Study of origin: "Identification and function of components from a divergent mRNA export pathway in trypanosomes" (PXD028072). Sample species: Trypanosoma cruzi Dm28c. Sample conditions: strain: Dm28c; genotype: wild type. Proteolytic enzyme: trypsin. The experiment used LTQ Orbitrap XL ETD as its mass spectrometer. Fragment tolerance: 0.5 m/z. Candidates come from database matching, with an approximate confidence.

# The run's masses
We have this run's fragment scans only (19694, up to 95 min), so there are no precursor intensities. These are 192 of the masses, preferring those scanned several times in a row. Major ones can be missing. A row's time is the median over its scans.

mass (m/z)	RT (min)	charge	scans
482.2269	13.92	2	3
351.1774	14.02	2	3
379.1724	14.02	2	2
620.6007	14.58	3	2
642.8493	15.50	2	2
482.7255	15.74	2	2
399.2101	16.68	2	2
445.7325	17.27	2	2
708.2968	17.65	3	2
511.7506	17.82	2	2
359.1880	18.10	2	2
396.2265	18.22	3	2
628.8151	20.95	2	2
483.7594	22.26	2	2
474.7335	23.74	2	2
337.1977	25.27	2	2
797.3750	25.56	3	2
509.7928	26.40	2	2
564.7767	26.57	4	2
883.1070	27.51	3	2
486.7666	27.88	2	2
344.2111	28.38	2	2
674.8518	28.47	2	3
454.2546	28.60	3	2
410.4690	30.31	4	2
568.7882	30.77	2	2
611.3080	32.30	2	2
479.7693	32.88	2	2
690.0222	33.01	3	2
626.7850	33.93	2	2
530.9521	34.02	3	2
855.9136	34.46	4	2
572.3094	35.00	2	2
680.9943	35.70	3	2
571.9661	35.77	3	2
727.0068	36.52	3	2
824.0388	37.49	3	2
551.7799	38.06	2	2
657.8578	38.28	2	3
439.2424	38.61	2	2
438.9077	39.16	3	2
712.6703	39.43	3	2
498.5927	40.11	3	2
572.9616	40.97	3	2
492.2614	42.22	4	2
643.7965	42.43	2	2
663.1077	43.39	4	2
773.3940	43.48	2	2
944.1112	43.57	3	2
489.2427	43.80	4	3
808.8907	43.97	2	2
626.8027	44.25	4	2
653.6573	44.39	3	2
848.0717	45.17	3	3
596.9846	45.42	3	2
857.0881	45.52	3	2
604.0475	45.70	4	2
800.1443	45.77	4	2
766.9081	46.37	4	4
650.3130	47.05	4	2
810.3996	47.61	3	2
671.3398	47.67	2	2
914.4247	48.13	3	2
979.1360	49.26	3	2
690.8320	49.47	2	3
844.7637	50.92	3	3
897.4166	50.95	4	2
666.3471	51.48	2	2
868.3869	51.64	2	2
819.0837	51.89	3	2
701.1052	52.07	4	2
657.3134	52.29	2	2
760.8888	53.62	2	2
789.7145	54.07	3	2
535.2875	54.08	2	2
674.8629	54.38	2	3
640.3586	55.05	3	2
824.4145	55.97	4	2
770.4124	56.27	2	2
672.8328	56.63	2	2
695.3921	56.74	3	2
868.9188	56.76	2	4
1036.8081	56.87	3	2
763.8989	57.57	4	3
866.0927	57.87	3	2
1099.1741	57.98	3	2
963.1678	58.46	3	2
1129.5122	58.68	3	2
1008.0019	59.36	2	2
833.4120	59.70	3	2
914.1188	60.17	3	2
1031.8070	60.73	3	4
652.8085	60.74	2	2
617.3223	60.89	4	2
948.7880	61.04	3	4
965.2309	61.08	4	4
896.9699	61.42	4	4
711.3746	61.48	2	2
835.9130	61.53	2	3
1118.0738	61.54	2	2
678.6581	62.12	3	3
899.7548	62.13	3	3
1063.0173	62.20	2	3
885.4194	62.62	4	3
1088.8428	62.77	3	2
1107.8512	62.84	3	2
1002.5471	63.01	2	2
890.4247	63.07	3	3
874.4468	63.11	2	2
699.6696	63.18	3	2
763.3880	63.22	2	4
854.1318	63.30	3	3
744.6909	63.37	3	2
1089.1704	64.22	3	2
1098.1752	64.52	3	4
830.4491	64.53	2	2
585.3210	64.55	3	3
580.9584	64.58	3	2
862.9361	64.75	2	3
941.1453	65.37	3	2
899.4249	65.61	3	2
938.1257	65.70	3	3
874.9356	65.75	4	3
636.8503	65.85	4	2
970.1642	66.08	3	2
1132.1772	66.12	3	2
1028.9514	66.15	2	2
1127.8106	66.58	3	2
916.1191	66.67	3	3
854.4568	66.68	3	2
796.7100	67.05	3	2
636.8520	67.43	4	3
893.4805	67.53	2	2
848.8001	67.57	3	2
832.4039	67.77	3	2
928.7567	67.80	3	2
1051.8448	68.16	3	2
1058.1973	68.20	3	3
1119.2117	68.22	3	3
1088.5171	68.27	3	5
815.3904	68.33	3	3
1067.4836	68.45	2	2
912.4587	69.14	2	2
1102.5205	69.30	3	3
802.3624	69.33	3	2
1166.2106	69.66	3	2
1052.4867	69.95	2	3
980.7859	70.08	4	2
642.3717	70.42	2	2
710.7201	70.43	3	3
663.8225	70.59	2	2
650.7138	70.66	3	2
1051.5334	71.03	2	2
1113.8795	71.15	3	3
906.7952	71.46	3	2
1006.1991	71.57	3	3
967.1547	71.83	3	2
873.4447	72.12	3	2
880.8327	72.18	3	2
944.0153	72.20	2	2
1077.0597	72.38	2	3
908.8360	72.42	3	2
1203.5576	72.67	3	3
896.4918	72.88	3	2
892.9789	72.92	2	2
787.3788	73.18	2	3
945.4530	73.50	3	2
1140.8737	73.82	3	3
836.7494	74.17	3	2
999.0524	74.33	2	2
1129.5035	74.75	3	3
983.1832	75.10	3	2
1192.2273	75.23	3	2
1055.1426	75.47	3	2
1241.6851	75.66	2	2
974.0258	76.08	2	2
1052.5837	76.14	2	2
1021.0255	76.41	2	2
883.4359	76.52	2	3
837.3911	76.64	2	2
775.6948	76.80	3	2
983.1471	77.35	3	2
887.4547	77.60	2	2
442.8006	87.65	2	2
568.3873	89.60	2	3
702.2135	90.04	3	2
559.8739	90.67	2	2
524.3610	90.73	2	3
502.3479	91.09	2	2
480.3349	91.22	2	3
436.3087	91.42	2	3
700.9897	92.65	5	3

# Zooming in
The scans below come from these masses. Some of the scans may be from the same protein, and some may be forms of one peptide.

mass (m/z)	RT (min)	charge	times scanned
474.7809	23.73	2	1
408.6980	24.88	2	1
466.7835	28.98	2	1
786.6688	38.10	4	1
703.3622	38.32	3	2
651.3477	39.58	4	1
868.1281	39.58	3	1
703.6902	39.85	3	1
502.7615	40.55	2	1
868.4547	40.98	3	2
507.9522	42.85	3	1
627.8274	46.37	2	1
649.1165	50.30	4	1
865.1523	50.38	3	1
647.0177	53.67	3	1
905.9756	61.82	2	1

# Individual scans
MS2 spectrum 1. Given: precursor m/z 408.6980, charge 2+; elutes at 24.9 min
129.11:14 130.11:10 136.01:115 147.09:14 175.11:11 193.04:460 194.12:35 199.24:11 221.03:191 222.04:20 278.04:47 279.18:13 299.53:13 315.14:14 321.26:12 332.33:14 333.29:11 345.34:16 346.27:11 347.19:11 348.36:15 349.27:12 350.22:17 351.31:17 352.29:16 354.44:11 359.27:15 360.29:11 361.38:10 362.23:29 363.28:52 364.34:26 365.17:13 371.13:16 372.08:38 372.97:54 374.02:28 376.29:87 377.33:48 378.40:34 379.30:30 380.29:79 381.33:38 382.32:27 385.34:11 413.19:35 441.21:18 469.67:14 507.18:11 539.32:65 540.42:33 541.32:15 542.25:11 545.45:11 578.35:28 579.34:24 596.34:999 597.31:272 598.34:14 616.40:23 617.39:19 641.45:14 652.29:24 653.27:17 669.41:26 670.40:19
What each peak is: y5 596.34, a2 193.04, y5 M+1 597.31, b2 221.03, imm(Y) 136.01, y3 376.29, y6²⁺ 380.29, y4 539.32, b3 278.04, a4 413.19, y5-H2O 578.35, b6-H2O 652.29
Top hit: GYGYTQK
Confidence in the match: 99%
Protein: Putative 3-oxo-5-alpha-steroid 4-dehydrogenase (C4B63_11g67, A0A2V2VWH9)

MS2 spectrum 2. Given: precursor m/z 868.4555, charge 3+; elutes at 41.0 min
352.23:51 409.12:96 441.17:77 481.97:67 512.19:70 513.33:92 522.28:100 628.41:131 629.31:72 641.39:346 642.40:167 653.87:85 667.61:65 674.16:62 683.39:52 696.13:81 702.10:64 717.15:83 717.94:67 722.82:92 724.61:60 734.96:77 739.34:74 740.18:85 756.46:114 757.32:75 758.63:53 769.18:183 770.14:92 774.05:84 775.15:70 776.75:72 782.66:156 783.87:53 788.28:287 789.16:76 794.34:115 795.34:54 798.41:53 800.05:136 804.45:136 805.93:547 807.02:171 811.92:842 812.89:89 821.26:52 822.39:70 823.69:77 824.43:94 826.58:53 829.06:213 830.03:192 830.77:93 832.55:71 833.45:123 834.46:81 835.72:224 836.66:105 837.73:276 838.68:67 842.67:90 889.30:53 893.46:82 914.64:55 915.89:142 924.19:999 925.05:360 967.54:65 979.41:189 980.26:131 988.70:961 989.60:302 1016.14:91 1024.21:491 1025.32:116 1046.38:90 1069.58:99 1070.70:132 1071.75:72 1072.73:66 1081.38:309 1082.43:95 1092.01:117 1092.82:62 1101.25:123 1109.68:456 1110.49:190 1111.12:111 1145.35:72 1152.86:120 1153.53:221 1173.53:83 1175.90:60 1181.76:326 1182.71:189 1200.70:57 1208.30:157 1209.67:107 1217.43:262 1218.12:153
What each peak is: y16²⁺ 924.19, y17²⁺ 988.70, y23³⁺ 811.92, y18²⁺ 1024.21, y20²⁺ 1109.68, y5 641.39, y22²⁺ 1181.76, y19²⁺ 1081.38, y22³⁺ 788.28, y23²⁺ 1217.43, y24³⁺ 835.72, y5 M+1 642.40, b8 628.41, y6 756.46, y9 1069.58, y4 513.33, b21²⁺ 1046.38, y13²⁺ 774.05, b8 M+1 629.31
Top hit: VAAGSGNAEN(deam)GQLQHVTLVDKQPLR
Confidence in the match: 75%
Other possibilities: VAAGSGNAENGQ(deam)LQHVTLVDKQPLR (confidence 15%); VAAGSGNAENGQLQ(deam)HVTLVDKQPLR (confidence 5%)
Too few site-determining ions to place the modification firmly.
Protein: Putative 3-oxo-5-alpha-steroid 4-dehydrogenase (C4B63_11g67, A0A2V2VWH9)

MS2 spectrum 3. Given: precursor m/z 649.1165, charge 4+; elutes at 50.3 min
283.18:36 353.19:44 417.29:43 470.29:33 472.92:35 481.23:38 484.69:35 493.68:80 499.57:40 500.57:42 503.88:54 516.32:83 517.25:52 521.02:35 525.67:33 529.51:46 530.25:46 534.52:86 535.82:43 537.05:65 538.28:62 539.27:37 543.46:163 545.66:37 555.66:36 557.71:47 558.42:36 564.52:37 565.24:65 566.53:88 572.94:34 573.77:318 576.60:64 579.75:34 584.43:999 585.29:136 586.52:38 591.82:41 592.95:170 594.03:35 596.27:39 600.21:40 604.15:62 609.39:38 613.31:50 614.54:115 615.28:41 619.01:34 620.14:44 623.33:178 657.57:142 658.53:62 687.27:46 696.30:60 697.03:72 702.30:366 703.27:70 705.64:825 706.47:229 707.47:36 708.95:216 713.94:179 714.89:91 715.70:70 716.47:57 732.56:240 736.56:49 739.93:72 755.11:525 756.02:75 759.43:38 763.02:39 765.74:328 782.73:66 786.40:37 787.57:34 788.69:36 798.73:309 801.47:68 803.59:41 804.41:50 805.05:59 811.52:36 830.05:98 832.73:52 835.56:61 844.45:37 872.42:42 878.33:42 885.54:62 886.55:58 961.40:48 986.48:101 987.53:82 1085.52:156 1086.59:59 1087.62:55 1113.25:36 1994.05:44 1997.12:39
What each peak is: y11²⁺ or b12-NH3²⁺ 584.43, y13²⁺ 705.64, y14²⁺ 755.11, y22³⁺ 765.74, y16-H2O³⁺ 573.77, y21³⁺ 732.56, y20³⁺ 708.95, b14²⁺ 713.94, b12²⁺ 592.95, b11²⁺ 543.46, b11 1085.52, b13²⁺ 657.57, b10 986.48, b11-H2O²⁺ 534.52, y8 885.54, b11 M+1 1086.59, y15²⁺ 804.41, y10²⁺ 535.82, b5 470.29
Top hit: VTVVAGKDSEVVELPANPTLADLKK
Confidence in the match: 99%
Protein: Putative 3-oxo-5-alpha-steroid 4-dehydrogenase (C4B63_11g67, A0A2V2VWH9)

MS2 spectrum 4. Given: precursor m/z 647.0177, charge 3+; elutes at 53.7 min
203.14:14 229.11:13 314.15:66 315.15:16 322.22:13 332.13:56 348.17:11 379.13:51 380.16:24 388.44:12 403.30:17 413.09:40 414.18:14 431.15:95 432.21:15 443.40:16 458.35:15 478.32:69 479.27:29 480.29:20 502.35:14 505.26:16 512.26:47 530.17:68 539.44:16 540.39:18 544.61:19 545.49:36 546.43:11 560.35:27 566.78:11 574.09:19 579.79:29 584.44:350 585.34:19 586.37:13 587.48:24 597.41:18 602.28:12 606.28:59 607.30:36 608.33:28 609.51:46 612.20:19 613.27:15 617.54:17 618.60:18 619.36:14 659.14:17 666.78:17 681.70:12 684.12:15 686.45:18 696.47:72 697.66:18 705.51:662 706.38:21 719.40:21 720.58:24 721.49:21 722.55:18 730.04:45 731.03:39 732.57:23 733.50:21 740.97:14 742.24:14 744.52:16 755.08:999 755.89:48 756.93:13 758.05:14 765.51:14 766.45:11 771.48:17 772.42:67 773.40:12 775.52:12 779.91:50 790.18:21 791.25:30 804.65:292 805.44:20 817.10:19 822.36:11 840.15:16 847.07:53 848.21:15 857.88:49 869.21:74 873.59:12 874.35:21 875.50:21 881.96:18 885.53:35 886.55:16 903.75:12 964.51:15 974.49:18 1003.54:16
Compared with scan 3, this peptide measures about 654.41 Da lighter. Shared peaks include scan 3's y8, y13²⁺, y14²⁺ and y15²⁺. Moved by the same mass: that scan's b10 to 332.13 (b3 here), b11 to 431.15 (b4 here).
What each peak is: y14²⁺ 755.08, y13²⁺ 705.51, y11²⁺ 584.44, y15²⁺ 804.65, b4 431.15, b5 530.17, b7 772.42, b3-H2O 314.15, b3 332.13, b5-H2O 512.26, y8 885.53, y8 M+1 886.55, b4 M+1 432.21, b7 M+1 773.40
Top hit: DSEVVELPANPTLADLKK
Confidence in the match: 99%
Protein: Putative 3-oxo-5-alpha-steroid 4-dehydrogenase (C4B63_11g67, A0A2V2VWH9)

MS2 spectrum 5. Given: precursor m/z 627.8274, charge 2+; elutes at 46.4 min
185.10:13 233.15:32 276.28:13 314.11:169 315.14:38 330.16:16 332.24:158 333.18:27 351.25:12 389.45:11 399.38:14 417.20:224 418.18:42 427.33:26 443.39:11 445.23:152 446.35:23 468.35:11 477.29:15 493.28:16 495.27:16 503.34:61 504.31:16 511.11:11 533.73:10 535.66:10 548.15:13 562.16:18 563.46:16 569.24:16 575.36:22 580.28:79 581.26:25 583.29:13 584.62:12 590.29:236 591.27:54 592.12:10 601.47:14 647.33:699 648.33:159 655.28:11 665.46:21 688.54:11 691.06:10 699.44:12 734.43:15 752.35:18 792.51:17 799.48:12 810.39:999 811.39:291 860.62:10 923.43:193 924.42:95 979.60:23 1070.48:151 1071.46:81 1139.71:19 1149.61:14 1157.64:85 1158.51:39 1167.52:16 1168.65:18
What each peak is: y7 810.39, y6 647.33, y7 M+1 811.39, y5 590.29, a4 417.20, y8 923.43, b3-H2O 314.11, y6 M+1 648.33, b3 332.24, b4 445.23, y9 1070.48, y8 M+1 924.42, y10 1157.64, y9 M+1 1071.46, a5 580.28, y4 503.34, y10 M+1 1158.51, b4-H2O 427.33, b4 M+1 446.35, b9 979.60, b6 665.46, y4 M+1 504.31
Top hit: PSFIYGSNITR
Confidence in the match: 99%
Protein: Putative 3-oxo-5-alpha-steroid 4-dehydrogenase (C4B63_11g67, A0A2V2VWH9)

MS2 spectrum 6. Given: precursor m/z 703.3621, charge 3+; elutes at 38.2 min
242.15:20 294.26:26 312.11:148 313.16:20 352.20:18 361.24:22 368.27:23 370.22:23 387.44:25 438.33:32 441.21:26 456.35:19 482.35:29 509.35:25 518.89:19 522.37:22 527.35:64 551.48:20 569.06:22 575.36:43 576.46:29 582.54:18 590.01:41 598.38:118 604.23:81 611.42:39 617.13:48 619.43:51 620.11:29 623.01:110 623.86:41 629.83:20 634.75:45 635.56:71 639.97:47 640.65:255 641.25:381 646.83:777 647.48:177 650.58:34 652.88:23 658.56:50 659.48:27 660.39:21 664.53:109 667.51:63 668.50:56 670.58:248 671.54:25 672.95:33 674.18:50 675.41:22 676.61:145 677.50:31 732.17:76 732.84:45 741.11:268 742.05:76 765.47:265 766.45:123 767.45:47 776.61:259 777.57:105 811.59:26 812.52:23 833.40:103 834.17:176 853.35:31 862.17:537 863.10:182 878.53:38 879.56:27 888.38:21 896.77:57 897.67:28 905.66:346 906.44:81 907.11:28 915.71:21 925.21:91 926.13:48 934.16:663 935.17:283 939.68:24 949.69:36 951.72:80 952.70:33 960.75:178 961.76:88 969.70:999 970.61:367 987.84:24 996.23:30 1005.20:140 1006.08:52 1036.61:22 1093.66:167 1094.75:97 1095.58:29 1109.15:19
What each peak is: y19²⁺ 969.70, y19³⁺ 646.83, y18²⁺ 934.16, y16²⁺ 862.17, y17²⁺ 905.66, y13²⁺ 741.11, y14²⁺ 776.61, y20³⁺ 670.58, y12²⁺ 676.61, y20²⁺ 1005.20, y18³⁺ 623.01, y15²⁺ 833.40, y18-H2O²⁺ 925.21, y17³⁺ 604.23, y11²⁺ 619.43, y5 575.36, y7 811.59, y3 361.24, b3 242.15
Top hit: VAAGSGNAENGQLQHVTLVDK
Confidence in the match: 99%
Protein: Putative 3-oxo-5-alpha-steroid 4-dehydrogenase (C4B63_11g67, A0A2V2VWH9)

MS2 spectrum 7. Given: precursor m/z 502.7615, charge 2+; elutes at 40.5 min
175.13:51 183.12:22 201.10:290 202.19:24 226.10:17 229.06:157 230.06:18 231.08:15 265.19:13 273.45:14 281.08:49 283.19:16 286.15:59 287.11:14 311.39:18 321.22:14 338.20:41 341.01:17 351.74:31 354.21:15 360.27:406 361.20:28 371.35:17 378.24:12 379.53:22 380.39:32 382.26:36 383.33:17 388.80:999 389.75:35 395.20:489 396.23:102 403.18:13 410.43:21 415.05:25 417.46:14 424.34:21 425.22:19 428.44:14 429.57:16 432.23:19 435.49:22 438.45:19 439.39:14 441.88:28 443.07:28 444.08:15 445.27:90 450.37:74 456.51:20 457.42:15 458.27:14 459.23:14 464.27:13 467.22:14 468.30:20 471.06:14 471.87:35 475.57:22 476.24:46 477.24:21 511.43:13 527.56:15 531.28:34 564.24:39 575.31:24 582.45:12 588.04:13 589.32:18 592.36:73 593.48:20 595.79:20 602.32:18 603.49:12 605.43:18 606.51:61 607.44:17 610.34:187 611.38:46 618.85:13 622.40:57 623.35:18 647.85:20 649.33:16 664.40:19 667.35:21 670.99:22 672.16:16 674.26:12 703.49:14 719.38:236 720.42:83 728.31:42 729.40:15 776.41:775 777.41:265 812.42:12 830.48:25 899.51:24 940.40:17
What each peak is: y7²⁺ 388.80, y7 776.41, y3 395.20, y6²⁺ 360.27, a2 201.10, y7 M+1 777.41, y6 719.38, b6 610.34, b2 229.06, y3 M+1 396.23, y8²⁺ 445.27, y6 M+1 720.42, b6-H2O 592.36, b3 286.15, y5 622.40, y1 175.13, y4-H2O 476.24, b6 M+1 611.38, y2 338.20, b8 830.48, b7 667.35, b6-H2O M+1 593.48, y5 M+1 623.35
Top hit: DLGPQVGYR
Confidence in the match: 99%
Protein: Putative 3-oxo-5-alpha-steroid 4-dehydrogenase (C4B63_11g67, A0A2V2VWH9)

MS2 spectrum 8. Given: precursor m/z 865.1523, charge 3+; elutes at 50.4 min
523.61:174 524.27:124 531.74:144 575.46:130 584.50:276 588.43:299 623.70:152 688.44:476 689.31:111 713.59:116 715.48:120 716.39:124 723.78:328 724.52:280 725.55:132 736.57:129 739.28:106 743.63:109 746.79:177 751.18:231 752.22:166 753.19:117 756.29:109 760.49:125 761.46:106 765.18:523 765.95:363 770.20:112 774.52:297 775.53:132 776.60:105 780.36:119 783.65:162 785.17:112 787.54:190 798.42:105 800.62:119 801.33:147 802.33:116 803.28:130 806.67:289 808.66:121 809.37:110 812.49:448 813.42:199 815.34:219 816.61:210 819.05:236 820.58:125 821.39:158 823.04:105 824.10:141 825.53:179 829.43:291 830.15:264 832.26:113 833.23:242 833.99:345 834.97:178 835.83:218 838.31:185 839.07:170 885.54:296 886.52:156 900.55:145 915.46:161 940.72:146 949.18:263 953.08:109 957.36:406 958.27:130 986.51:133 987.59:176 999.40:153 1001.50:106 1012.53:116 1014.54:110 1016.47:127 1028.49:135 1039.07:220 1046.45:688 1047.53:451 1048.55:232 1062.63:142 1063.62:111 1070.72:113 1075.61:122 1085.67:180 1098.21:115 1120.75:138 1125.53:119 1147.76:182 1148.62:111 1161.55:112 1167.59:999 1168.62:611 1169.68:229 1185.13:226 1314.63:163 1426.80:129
Same neutral mass as scan 3, at another charge and at about the same time. Recurring here: that scan's b10, b11 and y8.
What each peak is: y11 1167.59, b21²⁺ 1046.45, y11 M+1 1168.62, y8 885.54, y22²⁺ 1147.76, b11 1085.67, y8 M+1 886.52, y9 999.40, y20²⁺ 1062.63, b10 986.51, b14 1426.80, y21²⁺ 1098.21, y10 1070.72
Top hit: VTVVAGKDSEVVELPANPTLADLKK
Confidence in the match: 99%
Protein: Putative 3-oxo-5-alpha-steroid 4-dehydrogenase (C4B63_11g67, A0A2V2VWH9)

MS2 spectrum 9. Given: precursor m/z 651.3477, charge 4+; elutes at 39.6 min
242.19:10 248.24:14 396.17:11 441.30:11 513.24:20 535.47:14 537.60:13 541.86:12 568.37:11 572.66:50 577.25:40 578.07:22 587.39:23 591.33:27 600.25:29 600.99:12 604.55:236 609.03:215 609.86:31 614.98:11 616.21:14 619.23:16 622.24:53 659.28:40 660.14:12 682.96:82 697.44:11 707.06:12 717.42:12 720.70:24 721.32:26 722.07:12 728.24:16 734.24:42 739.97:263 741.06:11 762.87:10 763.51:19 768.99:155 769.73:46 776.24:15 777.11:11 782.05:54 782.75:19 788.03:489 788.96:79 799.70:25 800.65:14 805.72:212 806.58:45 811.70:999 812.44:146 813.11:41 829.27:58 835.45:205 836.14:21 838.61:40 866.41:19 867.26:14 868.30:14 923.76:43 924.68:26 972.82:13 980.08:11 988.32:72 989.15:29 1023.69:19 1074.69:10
Compared with scan 6, the neutral mass is about 494.30 Da heavier. Shifted by that mass, divided by the ion's charge: scan 6's y13²⁺ to 988.32 (y17²⁺ here), y17³⁺ to 768.99 (y21³⁺ here), y18³⁺ to 788.03 (y22³⁺ here), y19³⁺ to 811.70 (y23³⁺ here), y20³⁺ to 835.45 (y24³⁺ here).
What each peak is: y23³⁺ 811.70, y22³⁺ 788.03, y20³⁺ 739.97, y24³⁺ 835.45, y21³⁺ 768.99, y18³⁺ 682.96, y17²⁺ 988.32, y4 513.24
Top hit: VAAGSGNAENGQLQHVTLVDKQPLR
Confidence in the match: 98%
Protein: Putative 3-oxo-5-alpha-steroid 4-dehydrogenase (C4B63_11g67, A0A2V2VWH9)

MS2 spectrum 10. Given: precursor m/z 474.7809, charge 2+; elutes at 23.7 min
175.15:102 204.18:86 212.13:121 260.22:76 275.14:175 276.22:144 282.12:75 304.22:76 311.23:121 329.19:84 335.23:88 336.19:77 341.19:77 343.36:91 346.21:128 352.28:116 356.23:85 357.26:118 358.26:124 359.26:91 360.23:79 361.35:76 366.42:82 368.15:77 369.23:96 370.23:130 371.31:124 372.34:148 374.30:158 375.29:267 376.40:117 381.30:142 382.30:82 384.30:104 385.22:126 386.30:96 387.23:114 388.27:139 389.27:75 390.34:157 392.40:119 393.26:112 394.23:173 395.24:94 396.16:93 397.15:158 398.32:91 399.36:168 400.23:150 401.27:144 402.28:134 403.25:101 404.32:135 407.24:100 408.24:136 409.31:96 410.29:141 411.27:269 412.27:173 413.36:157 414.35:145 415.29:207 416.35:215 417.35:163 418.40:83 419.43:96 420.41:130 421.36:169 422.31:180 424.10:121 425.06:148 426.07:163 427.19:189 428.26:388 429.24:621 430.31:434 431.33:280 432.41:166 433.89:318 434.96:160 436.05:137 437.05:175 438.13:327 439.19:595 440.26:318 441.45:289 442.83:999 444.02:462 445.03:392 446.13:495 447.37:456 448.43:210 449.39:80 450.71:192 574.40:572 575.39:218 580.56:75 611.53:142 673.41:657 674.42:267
What each peak is: y7 673.41, y6 574.40, b3 375.29, y3 275.14, y4 374.30, b2 276.22, b3-NH3 358.26, b3-H2O or y4-NH3 357.26, y2 204.18
Top hit: M(ox)KVTVVAGK
Confidence in the match: 90%
Protein: Putative 3-oxo-5-alpha-steroid 4-dehydrogenase (C4B63_11g67, A0A2V2VWH9)

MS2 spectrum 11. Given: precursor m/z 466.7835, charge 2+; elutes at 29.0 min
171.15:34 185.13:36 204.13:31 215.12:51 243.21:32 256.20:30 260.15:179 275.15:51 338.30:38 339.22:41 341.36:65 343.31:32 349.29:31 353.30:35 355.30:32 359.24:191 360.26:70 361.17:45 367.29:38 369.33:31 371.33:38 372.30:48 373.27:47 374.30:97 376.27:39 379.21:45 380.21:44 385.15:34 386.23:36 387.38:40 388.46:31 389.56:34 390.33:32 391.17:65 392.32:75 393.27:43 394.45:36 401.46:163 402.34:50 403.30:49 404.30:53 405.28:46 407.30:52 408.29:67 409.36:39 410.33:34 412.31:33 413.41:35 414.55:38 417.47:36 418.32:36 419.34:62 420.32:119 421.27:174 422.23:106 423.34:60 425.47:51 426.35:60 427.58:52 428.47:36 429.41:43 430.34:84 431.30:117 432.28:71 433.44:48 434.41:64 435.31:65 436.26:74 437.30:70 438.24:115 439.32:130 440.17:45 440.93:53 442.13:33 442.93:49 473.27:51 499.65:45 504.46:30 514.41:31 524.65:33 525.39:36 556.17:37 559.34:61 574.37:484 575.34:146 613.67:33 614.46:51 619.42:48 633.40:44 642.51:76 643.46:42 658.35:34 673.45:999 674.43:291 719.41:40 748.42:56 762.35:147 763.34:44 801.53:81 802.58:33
Against scan 10, this peptide measures about 15.99 Da lighter. The peaks in common include that scan's y2, y3, y4, y6 and y7. Moved by the same mass: scan 10's b2 to 260.15, b3 to 359.24.
What each peak is: y7 673.45, y6 574.37, y7 M+1 674.43, b3 359.24, b2 260.15, y8²⁺ 401.46, y6 M+1 575.34, y4 374.30, y8 801.53, b5 559.34, y3 275.15, b6 658.35, y8 M+1 802.58, b2-NH3 243.21, y2 204.13
Top hit: MKVTVVAGK
Confidence in the match: 99%
Protein: Putative 3-oxo-5-alpha-steroid 4-dehydrogenase (C4B63_11g67, A0A2V2VWH9)

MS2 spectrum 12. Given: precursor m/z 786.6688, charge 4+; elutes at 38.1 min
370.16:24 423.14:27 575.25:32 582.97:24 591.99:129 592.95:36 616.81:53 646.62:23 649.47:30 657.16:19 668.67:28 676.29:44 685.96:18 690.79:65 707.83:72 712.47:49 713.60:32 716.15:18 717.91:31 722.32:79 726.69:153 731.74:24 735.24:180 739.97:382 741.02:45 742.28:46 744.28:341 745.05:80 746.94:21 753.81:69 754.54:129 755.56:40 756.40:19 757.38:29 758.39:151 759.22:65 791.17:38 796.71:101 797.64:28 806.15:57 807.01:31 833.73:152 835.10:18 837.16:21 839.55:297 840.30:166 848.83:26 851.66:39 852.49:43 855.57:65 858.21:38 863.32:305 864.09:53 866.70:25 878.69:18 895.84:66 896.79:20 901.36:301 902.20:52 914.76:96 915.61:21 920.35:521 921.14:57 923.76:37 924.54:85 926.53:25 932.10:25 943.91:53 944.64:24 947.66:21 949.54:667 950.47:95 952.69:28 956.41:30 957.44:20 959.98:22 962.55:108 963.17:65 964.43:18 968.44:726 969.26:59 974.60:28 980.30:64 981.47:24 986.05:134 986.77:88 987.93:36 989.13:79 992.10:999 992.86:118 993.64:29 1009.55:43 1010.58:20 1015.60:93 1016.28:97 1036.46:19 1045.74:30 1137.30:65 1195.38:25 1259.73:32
Compared with scan 9, the neutral mass is about 541.28 Da heavier. Shifted by that mass, divided by the ion's charge: that scan's y18³⁺ to 863.32 (y23³⁺ here), y20³⁺ to 920.35 (y25³⁺ here), y21³⁺ to 949.54 (y26³⁺ here), y22³⁺ to 968.44 (y27³⁺ here), y23³⁺ to 992.10 (y28³⁺ here).
What each peak is: y28³⁺ 992.10, y27³⁺ 968.44, y26³⁺ 949.54, y25³⁺ 920.35, y23³⁺ 863.32, y24³⁺ 901.36, y22³⁺ 839.55, b16-H2O²⁺ or y20³⁺ 758.39, y28-H2O³⁺ 986.05, y10²⁺ 591.99, y21³⁺ 796.71, y29³⁺ 1015.60, b9 757.38, y8 926.53
Top hit: VAAGSGNAENGQLQHVTLVDKQPLREQGVK
Confidence in the match: 98%
Protein: Putative 3-oxo-5-alpha-steroid 4-dehydrogenase (C4B63_11g67, A0A2V2VWH9)

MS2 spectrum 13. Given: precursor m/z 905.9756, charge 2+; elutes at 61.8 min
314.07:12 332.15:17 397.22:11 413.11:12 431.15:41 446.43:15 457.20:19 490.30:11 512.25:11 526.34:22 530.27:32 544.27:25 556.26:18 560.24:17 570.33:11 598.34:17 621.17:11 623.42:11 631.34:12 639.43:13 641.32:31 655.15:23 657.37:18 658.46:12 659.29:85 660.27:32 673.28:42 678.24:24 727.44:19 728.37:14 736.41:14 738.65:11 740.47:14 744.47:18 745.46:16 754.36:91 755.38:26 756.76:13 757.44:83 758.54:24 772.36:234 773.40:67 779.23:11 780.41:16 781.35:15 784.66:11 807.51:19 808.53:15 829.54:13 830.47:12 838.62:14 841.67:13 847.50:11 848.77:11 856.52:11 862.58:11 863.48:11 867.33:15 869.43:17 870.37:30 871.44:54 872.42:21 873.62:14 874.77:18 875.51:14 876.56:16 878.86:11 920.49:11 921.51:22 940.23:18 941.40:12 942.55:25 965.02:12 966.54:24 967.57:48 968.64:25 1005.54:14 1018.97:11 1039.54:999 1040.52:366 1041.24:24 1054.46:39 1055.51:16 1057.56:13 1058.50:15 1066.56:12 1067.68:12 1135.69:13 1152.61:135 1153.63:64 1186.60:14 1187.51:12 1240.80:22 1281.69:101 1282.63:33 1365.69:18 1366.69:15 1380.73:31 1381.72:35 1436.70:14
Compared with scan 4, this peptide measures about 128.09 Da lighter. The peaks in common include scan 4's b4, b5 and b7. Moved by the same mass: that scan's y8 to 757.44 (y7 here).
What each peak is: y10 1039.54, y10 M+1 1040.52, b7 772.36, y11 1152.61, y12 1281.69, b7-H2O 754.36, b6 659.29, y7 757.44, b7 M+1 773.40, y11 M+1 1153.63, y8 871.44, b4 431.15, b10 1054.46, y12 M+1 1282.63, b5 530.27, y13 1380.73, b7-H2O M+1 755.38, y9 942.55, y7 M+1 758.54, y8 M+1 872.42, b10 M+1 1055.51
Top hit: DSEVVELPANPTLADLK
Confidence in the match: 99%
Protein: Putative 3-oxo-5-alpha-steroid 4-dehydrogenase (C4B63_11g67, A0A2V2VWH9)

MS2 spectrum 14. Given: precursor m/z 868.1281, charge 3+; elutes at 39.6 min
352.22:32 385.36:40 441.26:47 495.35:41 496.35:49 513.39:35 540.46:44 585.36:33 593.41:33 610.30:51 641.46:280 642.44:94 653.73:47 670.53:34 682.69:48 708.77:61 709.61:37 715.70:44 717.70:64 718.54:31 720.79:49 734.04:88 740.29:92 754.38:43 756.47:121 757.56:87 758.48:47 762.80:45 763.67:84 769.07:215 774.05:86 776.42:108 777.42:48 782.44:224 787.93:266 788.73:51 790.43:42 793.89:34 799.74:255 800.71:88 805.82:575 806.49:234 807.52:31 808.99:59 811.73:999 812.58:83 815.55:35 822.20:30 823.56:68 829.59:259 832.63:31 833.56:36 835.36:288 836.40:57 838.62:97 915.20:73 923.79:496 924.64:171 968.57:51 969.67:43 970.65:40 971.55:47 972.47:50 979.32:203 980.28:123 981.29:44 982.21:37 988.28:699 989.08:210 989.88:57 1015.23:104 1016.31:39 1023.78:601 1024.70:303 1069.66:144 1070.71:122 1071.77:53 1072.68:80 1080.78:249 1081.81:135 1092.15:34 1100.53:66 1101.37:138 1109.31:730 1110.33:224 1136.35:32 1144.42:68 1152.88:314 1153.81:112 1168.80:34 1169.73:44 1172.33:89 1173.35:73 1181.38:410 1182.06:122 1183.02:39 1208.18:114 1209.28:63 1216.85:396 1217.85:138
The same neutral mass as scan 9, at another charge and at about the same time. The peaks in common include that scan's y4, y17²⁺, y21³⁺, y22³⁺, y23³⁺ and y24³⁺.
What each peak is: y23³⁺ 811.73, y20²⁺ 1109.31, y17²⁺ 988.28, y18²⁺ 1023.78, y16²⁺ 923.79, y22²⁺ 1181.38, y23²⁺ 1216.85, y21²⁺ 1152.88, y24³⁺ 835.36, y5 641.46, y22³⁺ 787.93, y19²⁺ 1080.78, y21³⁺ 769.07, y9 1069.66, y9 M+1 1070.71, y6 756.47, y5 M+1 642.44, b9-NH3 or b22³⁺ 740.29, y22-H2O²⁺ 1172.33, y13²⁺ 774.05, y8 968.57, y3 385.36, y4 513.39, y10 1168.80
Top hit: VAAGSGNAENGQLQHVTLVDKQPLR
Confidence in the match: 99%
Protein: Putative 3-oxo-5-alpha-steroid 4-dehydrogenase (C4B63_11g67, A0A2V2VWH9)

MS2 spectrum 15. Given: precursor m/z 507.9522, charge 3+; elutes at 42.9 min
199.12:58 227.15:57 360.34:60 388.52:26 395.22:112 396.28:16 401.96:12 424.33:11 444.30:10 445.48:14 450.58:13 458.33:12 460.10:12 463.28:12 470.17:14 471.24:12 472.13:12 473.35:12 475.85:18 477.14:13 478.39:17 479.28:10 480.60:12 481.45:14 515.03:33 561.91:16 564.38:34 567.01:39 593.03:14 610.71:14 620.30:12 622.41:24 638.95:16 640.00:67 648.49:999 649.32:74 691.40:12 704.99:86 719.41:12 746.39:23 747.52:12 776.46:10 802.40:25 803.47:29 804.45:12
Relative to scan 7, the neutral mass is about 517.33 Da heavier. Shared peaks include that scan's y3, y5 and y6²⁺. Moved by the same mass: that scan's b2 to 746.39 (b6 here), b3 to 803.47 (b7 here).
What each peak is: y11²⁺ 648.49, y3 395.22, y12²⁺ 704.99, y6²⁺ 360.34, a2 199.12, b2 227.15, y10²⁺ 567.01, b10²⁺ 564.38, b9²⁺ 515.03, b7 803.47, y5 622.41, b6 746.39, y3 M+1 396.28, b6 M+1 747.52, b7 M+1 804.45
Top hit: IIYKDLGPQVGYR
Confidence in the match: 99%
Protein: Putative 3-oxo-5-alpha-steroid 4-dehydrogenase (C4B63_11g67, A0A2V2VWH9)

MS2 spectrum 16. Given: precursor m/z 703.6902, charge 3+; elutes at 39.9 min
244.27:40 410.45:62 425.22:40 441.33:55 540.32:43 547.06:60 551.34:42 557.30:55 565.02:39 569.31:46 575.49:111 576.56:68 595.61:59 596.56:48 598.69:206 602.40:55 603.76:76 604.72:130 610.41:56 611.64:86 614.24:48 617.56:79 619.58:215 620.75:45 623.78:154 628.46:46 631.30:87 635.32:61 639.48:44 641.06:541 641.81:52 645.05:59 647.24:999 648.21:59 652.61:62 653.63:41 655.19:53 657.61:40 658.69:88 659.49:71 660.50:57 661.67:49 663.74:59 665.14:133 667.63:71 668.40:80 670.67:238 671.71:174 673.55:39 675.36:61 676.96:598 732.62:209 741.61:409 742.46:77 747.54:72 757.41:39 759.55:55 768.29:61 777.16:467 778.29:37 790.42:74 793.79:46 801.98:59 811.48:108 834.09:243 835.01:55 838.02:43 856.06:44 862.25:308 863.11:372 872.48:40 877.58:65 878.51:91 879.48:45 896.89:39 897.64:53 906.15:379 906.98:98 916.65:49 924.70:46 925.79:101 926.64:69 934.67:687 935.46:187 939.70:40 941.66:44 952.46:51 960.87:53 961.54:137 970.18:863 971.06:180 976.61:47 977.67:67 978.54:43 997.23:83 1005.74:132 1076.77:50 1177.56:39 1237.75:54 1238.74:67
Relative to scan 6, the neutral mass is about 0.98 Da heavier. Recurring here: that scan's y7, y11²⁺, y12²⁺, y16²⁺, y17²⁺, y17³⁺, y19²⁺ and y19³⁺.
What each peak is: y19³⁺ 647.24, y19²⁺ 970.18, y18²⁺ 934.67, y12²⁺ 676.96, b14-H2O²⁺ 641.06, y14²⁺ 777.16, y13²⁺ 741.61, y17²⁺ 906.15, y16²⁺ 862.25, y15²⁺ 834.09, y11²⁺ 619.58, y13-H2O²⁺ 732.62, y20²⁺ 1005.74, y17³⁺ 604.72, y5 or y16³⁺ 575.49, y7 811.48, y11 1237.75, b6-H2O 425.22, b10 872.48, b9 757.41
Top hit: VAAGSGNAEN(deam)GQLQHVTLVDK
Confidence in the match: 95%
Protein: Putative 3-oxo-5-alpha-steroid 4-dehydrogenase (C4B63_11g67, A0A2V2VWH9)

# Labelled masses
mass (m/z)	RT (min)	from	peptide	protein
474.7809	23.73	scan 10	M(ox)KVTVVAGK	Putative 3-oxo-5-alpha-steroid 4-dehydrogenase (A0A2V2VWH9)
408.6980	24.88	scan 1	GYGYTQK	Putative 3-oxo-5-alpha-steroid 4-dehydrogenase (A0A2V2VWH9)
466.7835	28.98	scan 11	MKVTVVAGK	Putative 3-oxo-5-alpha-steroid 4-dehydrogenase (A0A2V2VWH9)
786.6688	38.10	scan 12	VAAGSGNAENGQLQHVTLVDKQPLREQGVK	Putative 3-oxo-5-alpha-steroid 4-dehydrogenase (A0A2V2VWH9)
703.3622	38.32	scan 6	VAAGSGNAENGQLQHVTLVDK	Putative 3-oxo-5-alpha-steroid 4-dehydrogenase (A0A2V2VWH9)
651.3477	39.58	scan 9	VAAGSGNAENGQLQHVTLVDKQPLR	Putative 3-oxo-5-alpha-steroid 4-dehydrogenase (A0A2V2VWH9)
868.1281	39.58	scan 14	VAAGSGNAENGQLQHVTLVDKQPLR	Putative 3-oxo-5-alpha-steroid 4-dehydrogenase (A0A2V2VWH9)
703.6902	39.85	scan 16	VAAGSGNAEN(deam)GQLQHVTLVDK	Putative 3-oxo-5-alpha-steroid 4-dehydrogenase (A0A2V2VWH9)
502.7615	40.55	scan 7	DLGPQVGYR	Putative 3-oxo-5-alpha-steroid 4-dehydrogenase (A0A2V2VWH9)
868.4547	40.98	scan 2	VAAGSGNAEN(deam)GQLQHVTLVDKQPLR (site uncertain)	Putative 3-oxo-5-alpha-steroid 4-dehydrogenase (A0A2V2VWH9)
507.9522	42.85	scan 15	IIYKDLGPQVGYR	Putative 3-oxo-5-alpha-steroid 4-dehydrogenase (A0A2V2VWH9)
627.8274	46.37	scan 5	PSFIYGSNITR	Putative 3-oxo-5-alpha-steroid 4-dehydrogenase (A0A2V2VWH9)
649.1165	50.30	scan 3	VTVVAGKDSEVVELPANPTLADLKK	Putative 3-oxo-5-alpha-steroid 4-dehydrogenase (A0A2V2VWH9)
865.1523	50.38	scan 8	VTVVAGKDSEVVELPANPTLADLKK	Putative 3-oxo-5-alpha-steroid 4-dehydrogenase (A0A2V2VWH9)
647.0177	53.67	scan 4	DSEVVELPANPTLADLKK	Putative 3-oxo-5-alpha-steroid 4-dehydrogenase (A0A2V2VWH9)
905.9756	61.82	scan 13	DSEVVELPANPTLADLK	Putative 3-oxo-5-alpha-steroid 4-dehydrogenase (A0A2V2VWH9)

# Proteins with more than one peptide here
- Scans 1, 2, 3, 4, 5, 6, 7, 8, 9, 10, 11, 12, 13, 14, 15 and 16: 11 peptides of Putative 3-oxo-5-alpha-steroid 4-dehydrogenase (C4B63_11g67, A0A2V2VWH9). These scans cover residues 58-84, 99-128, 133-145 and 166-183 of its 356 residues.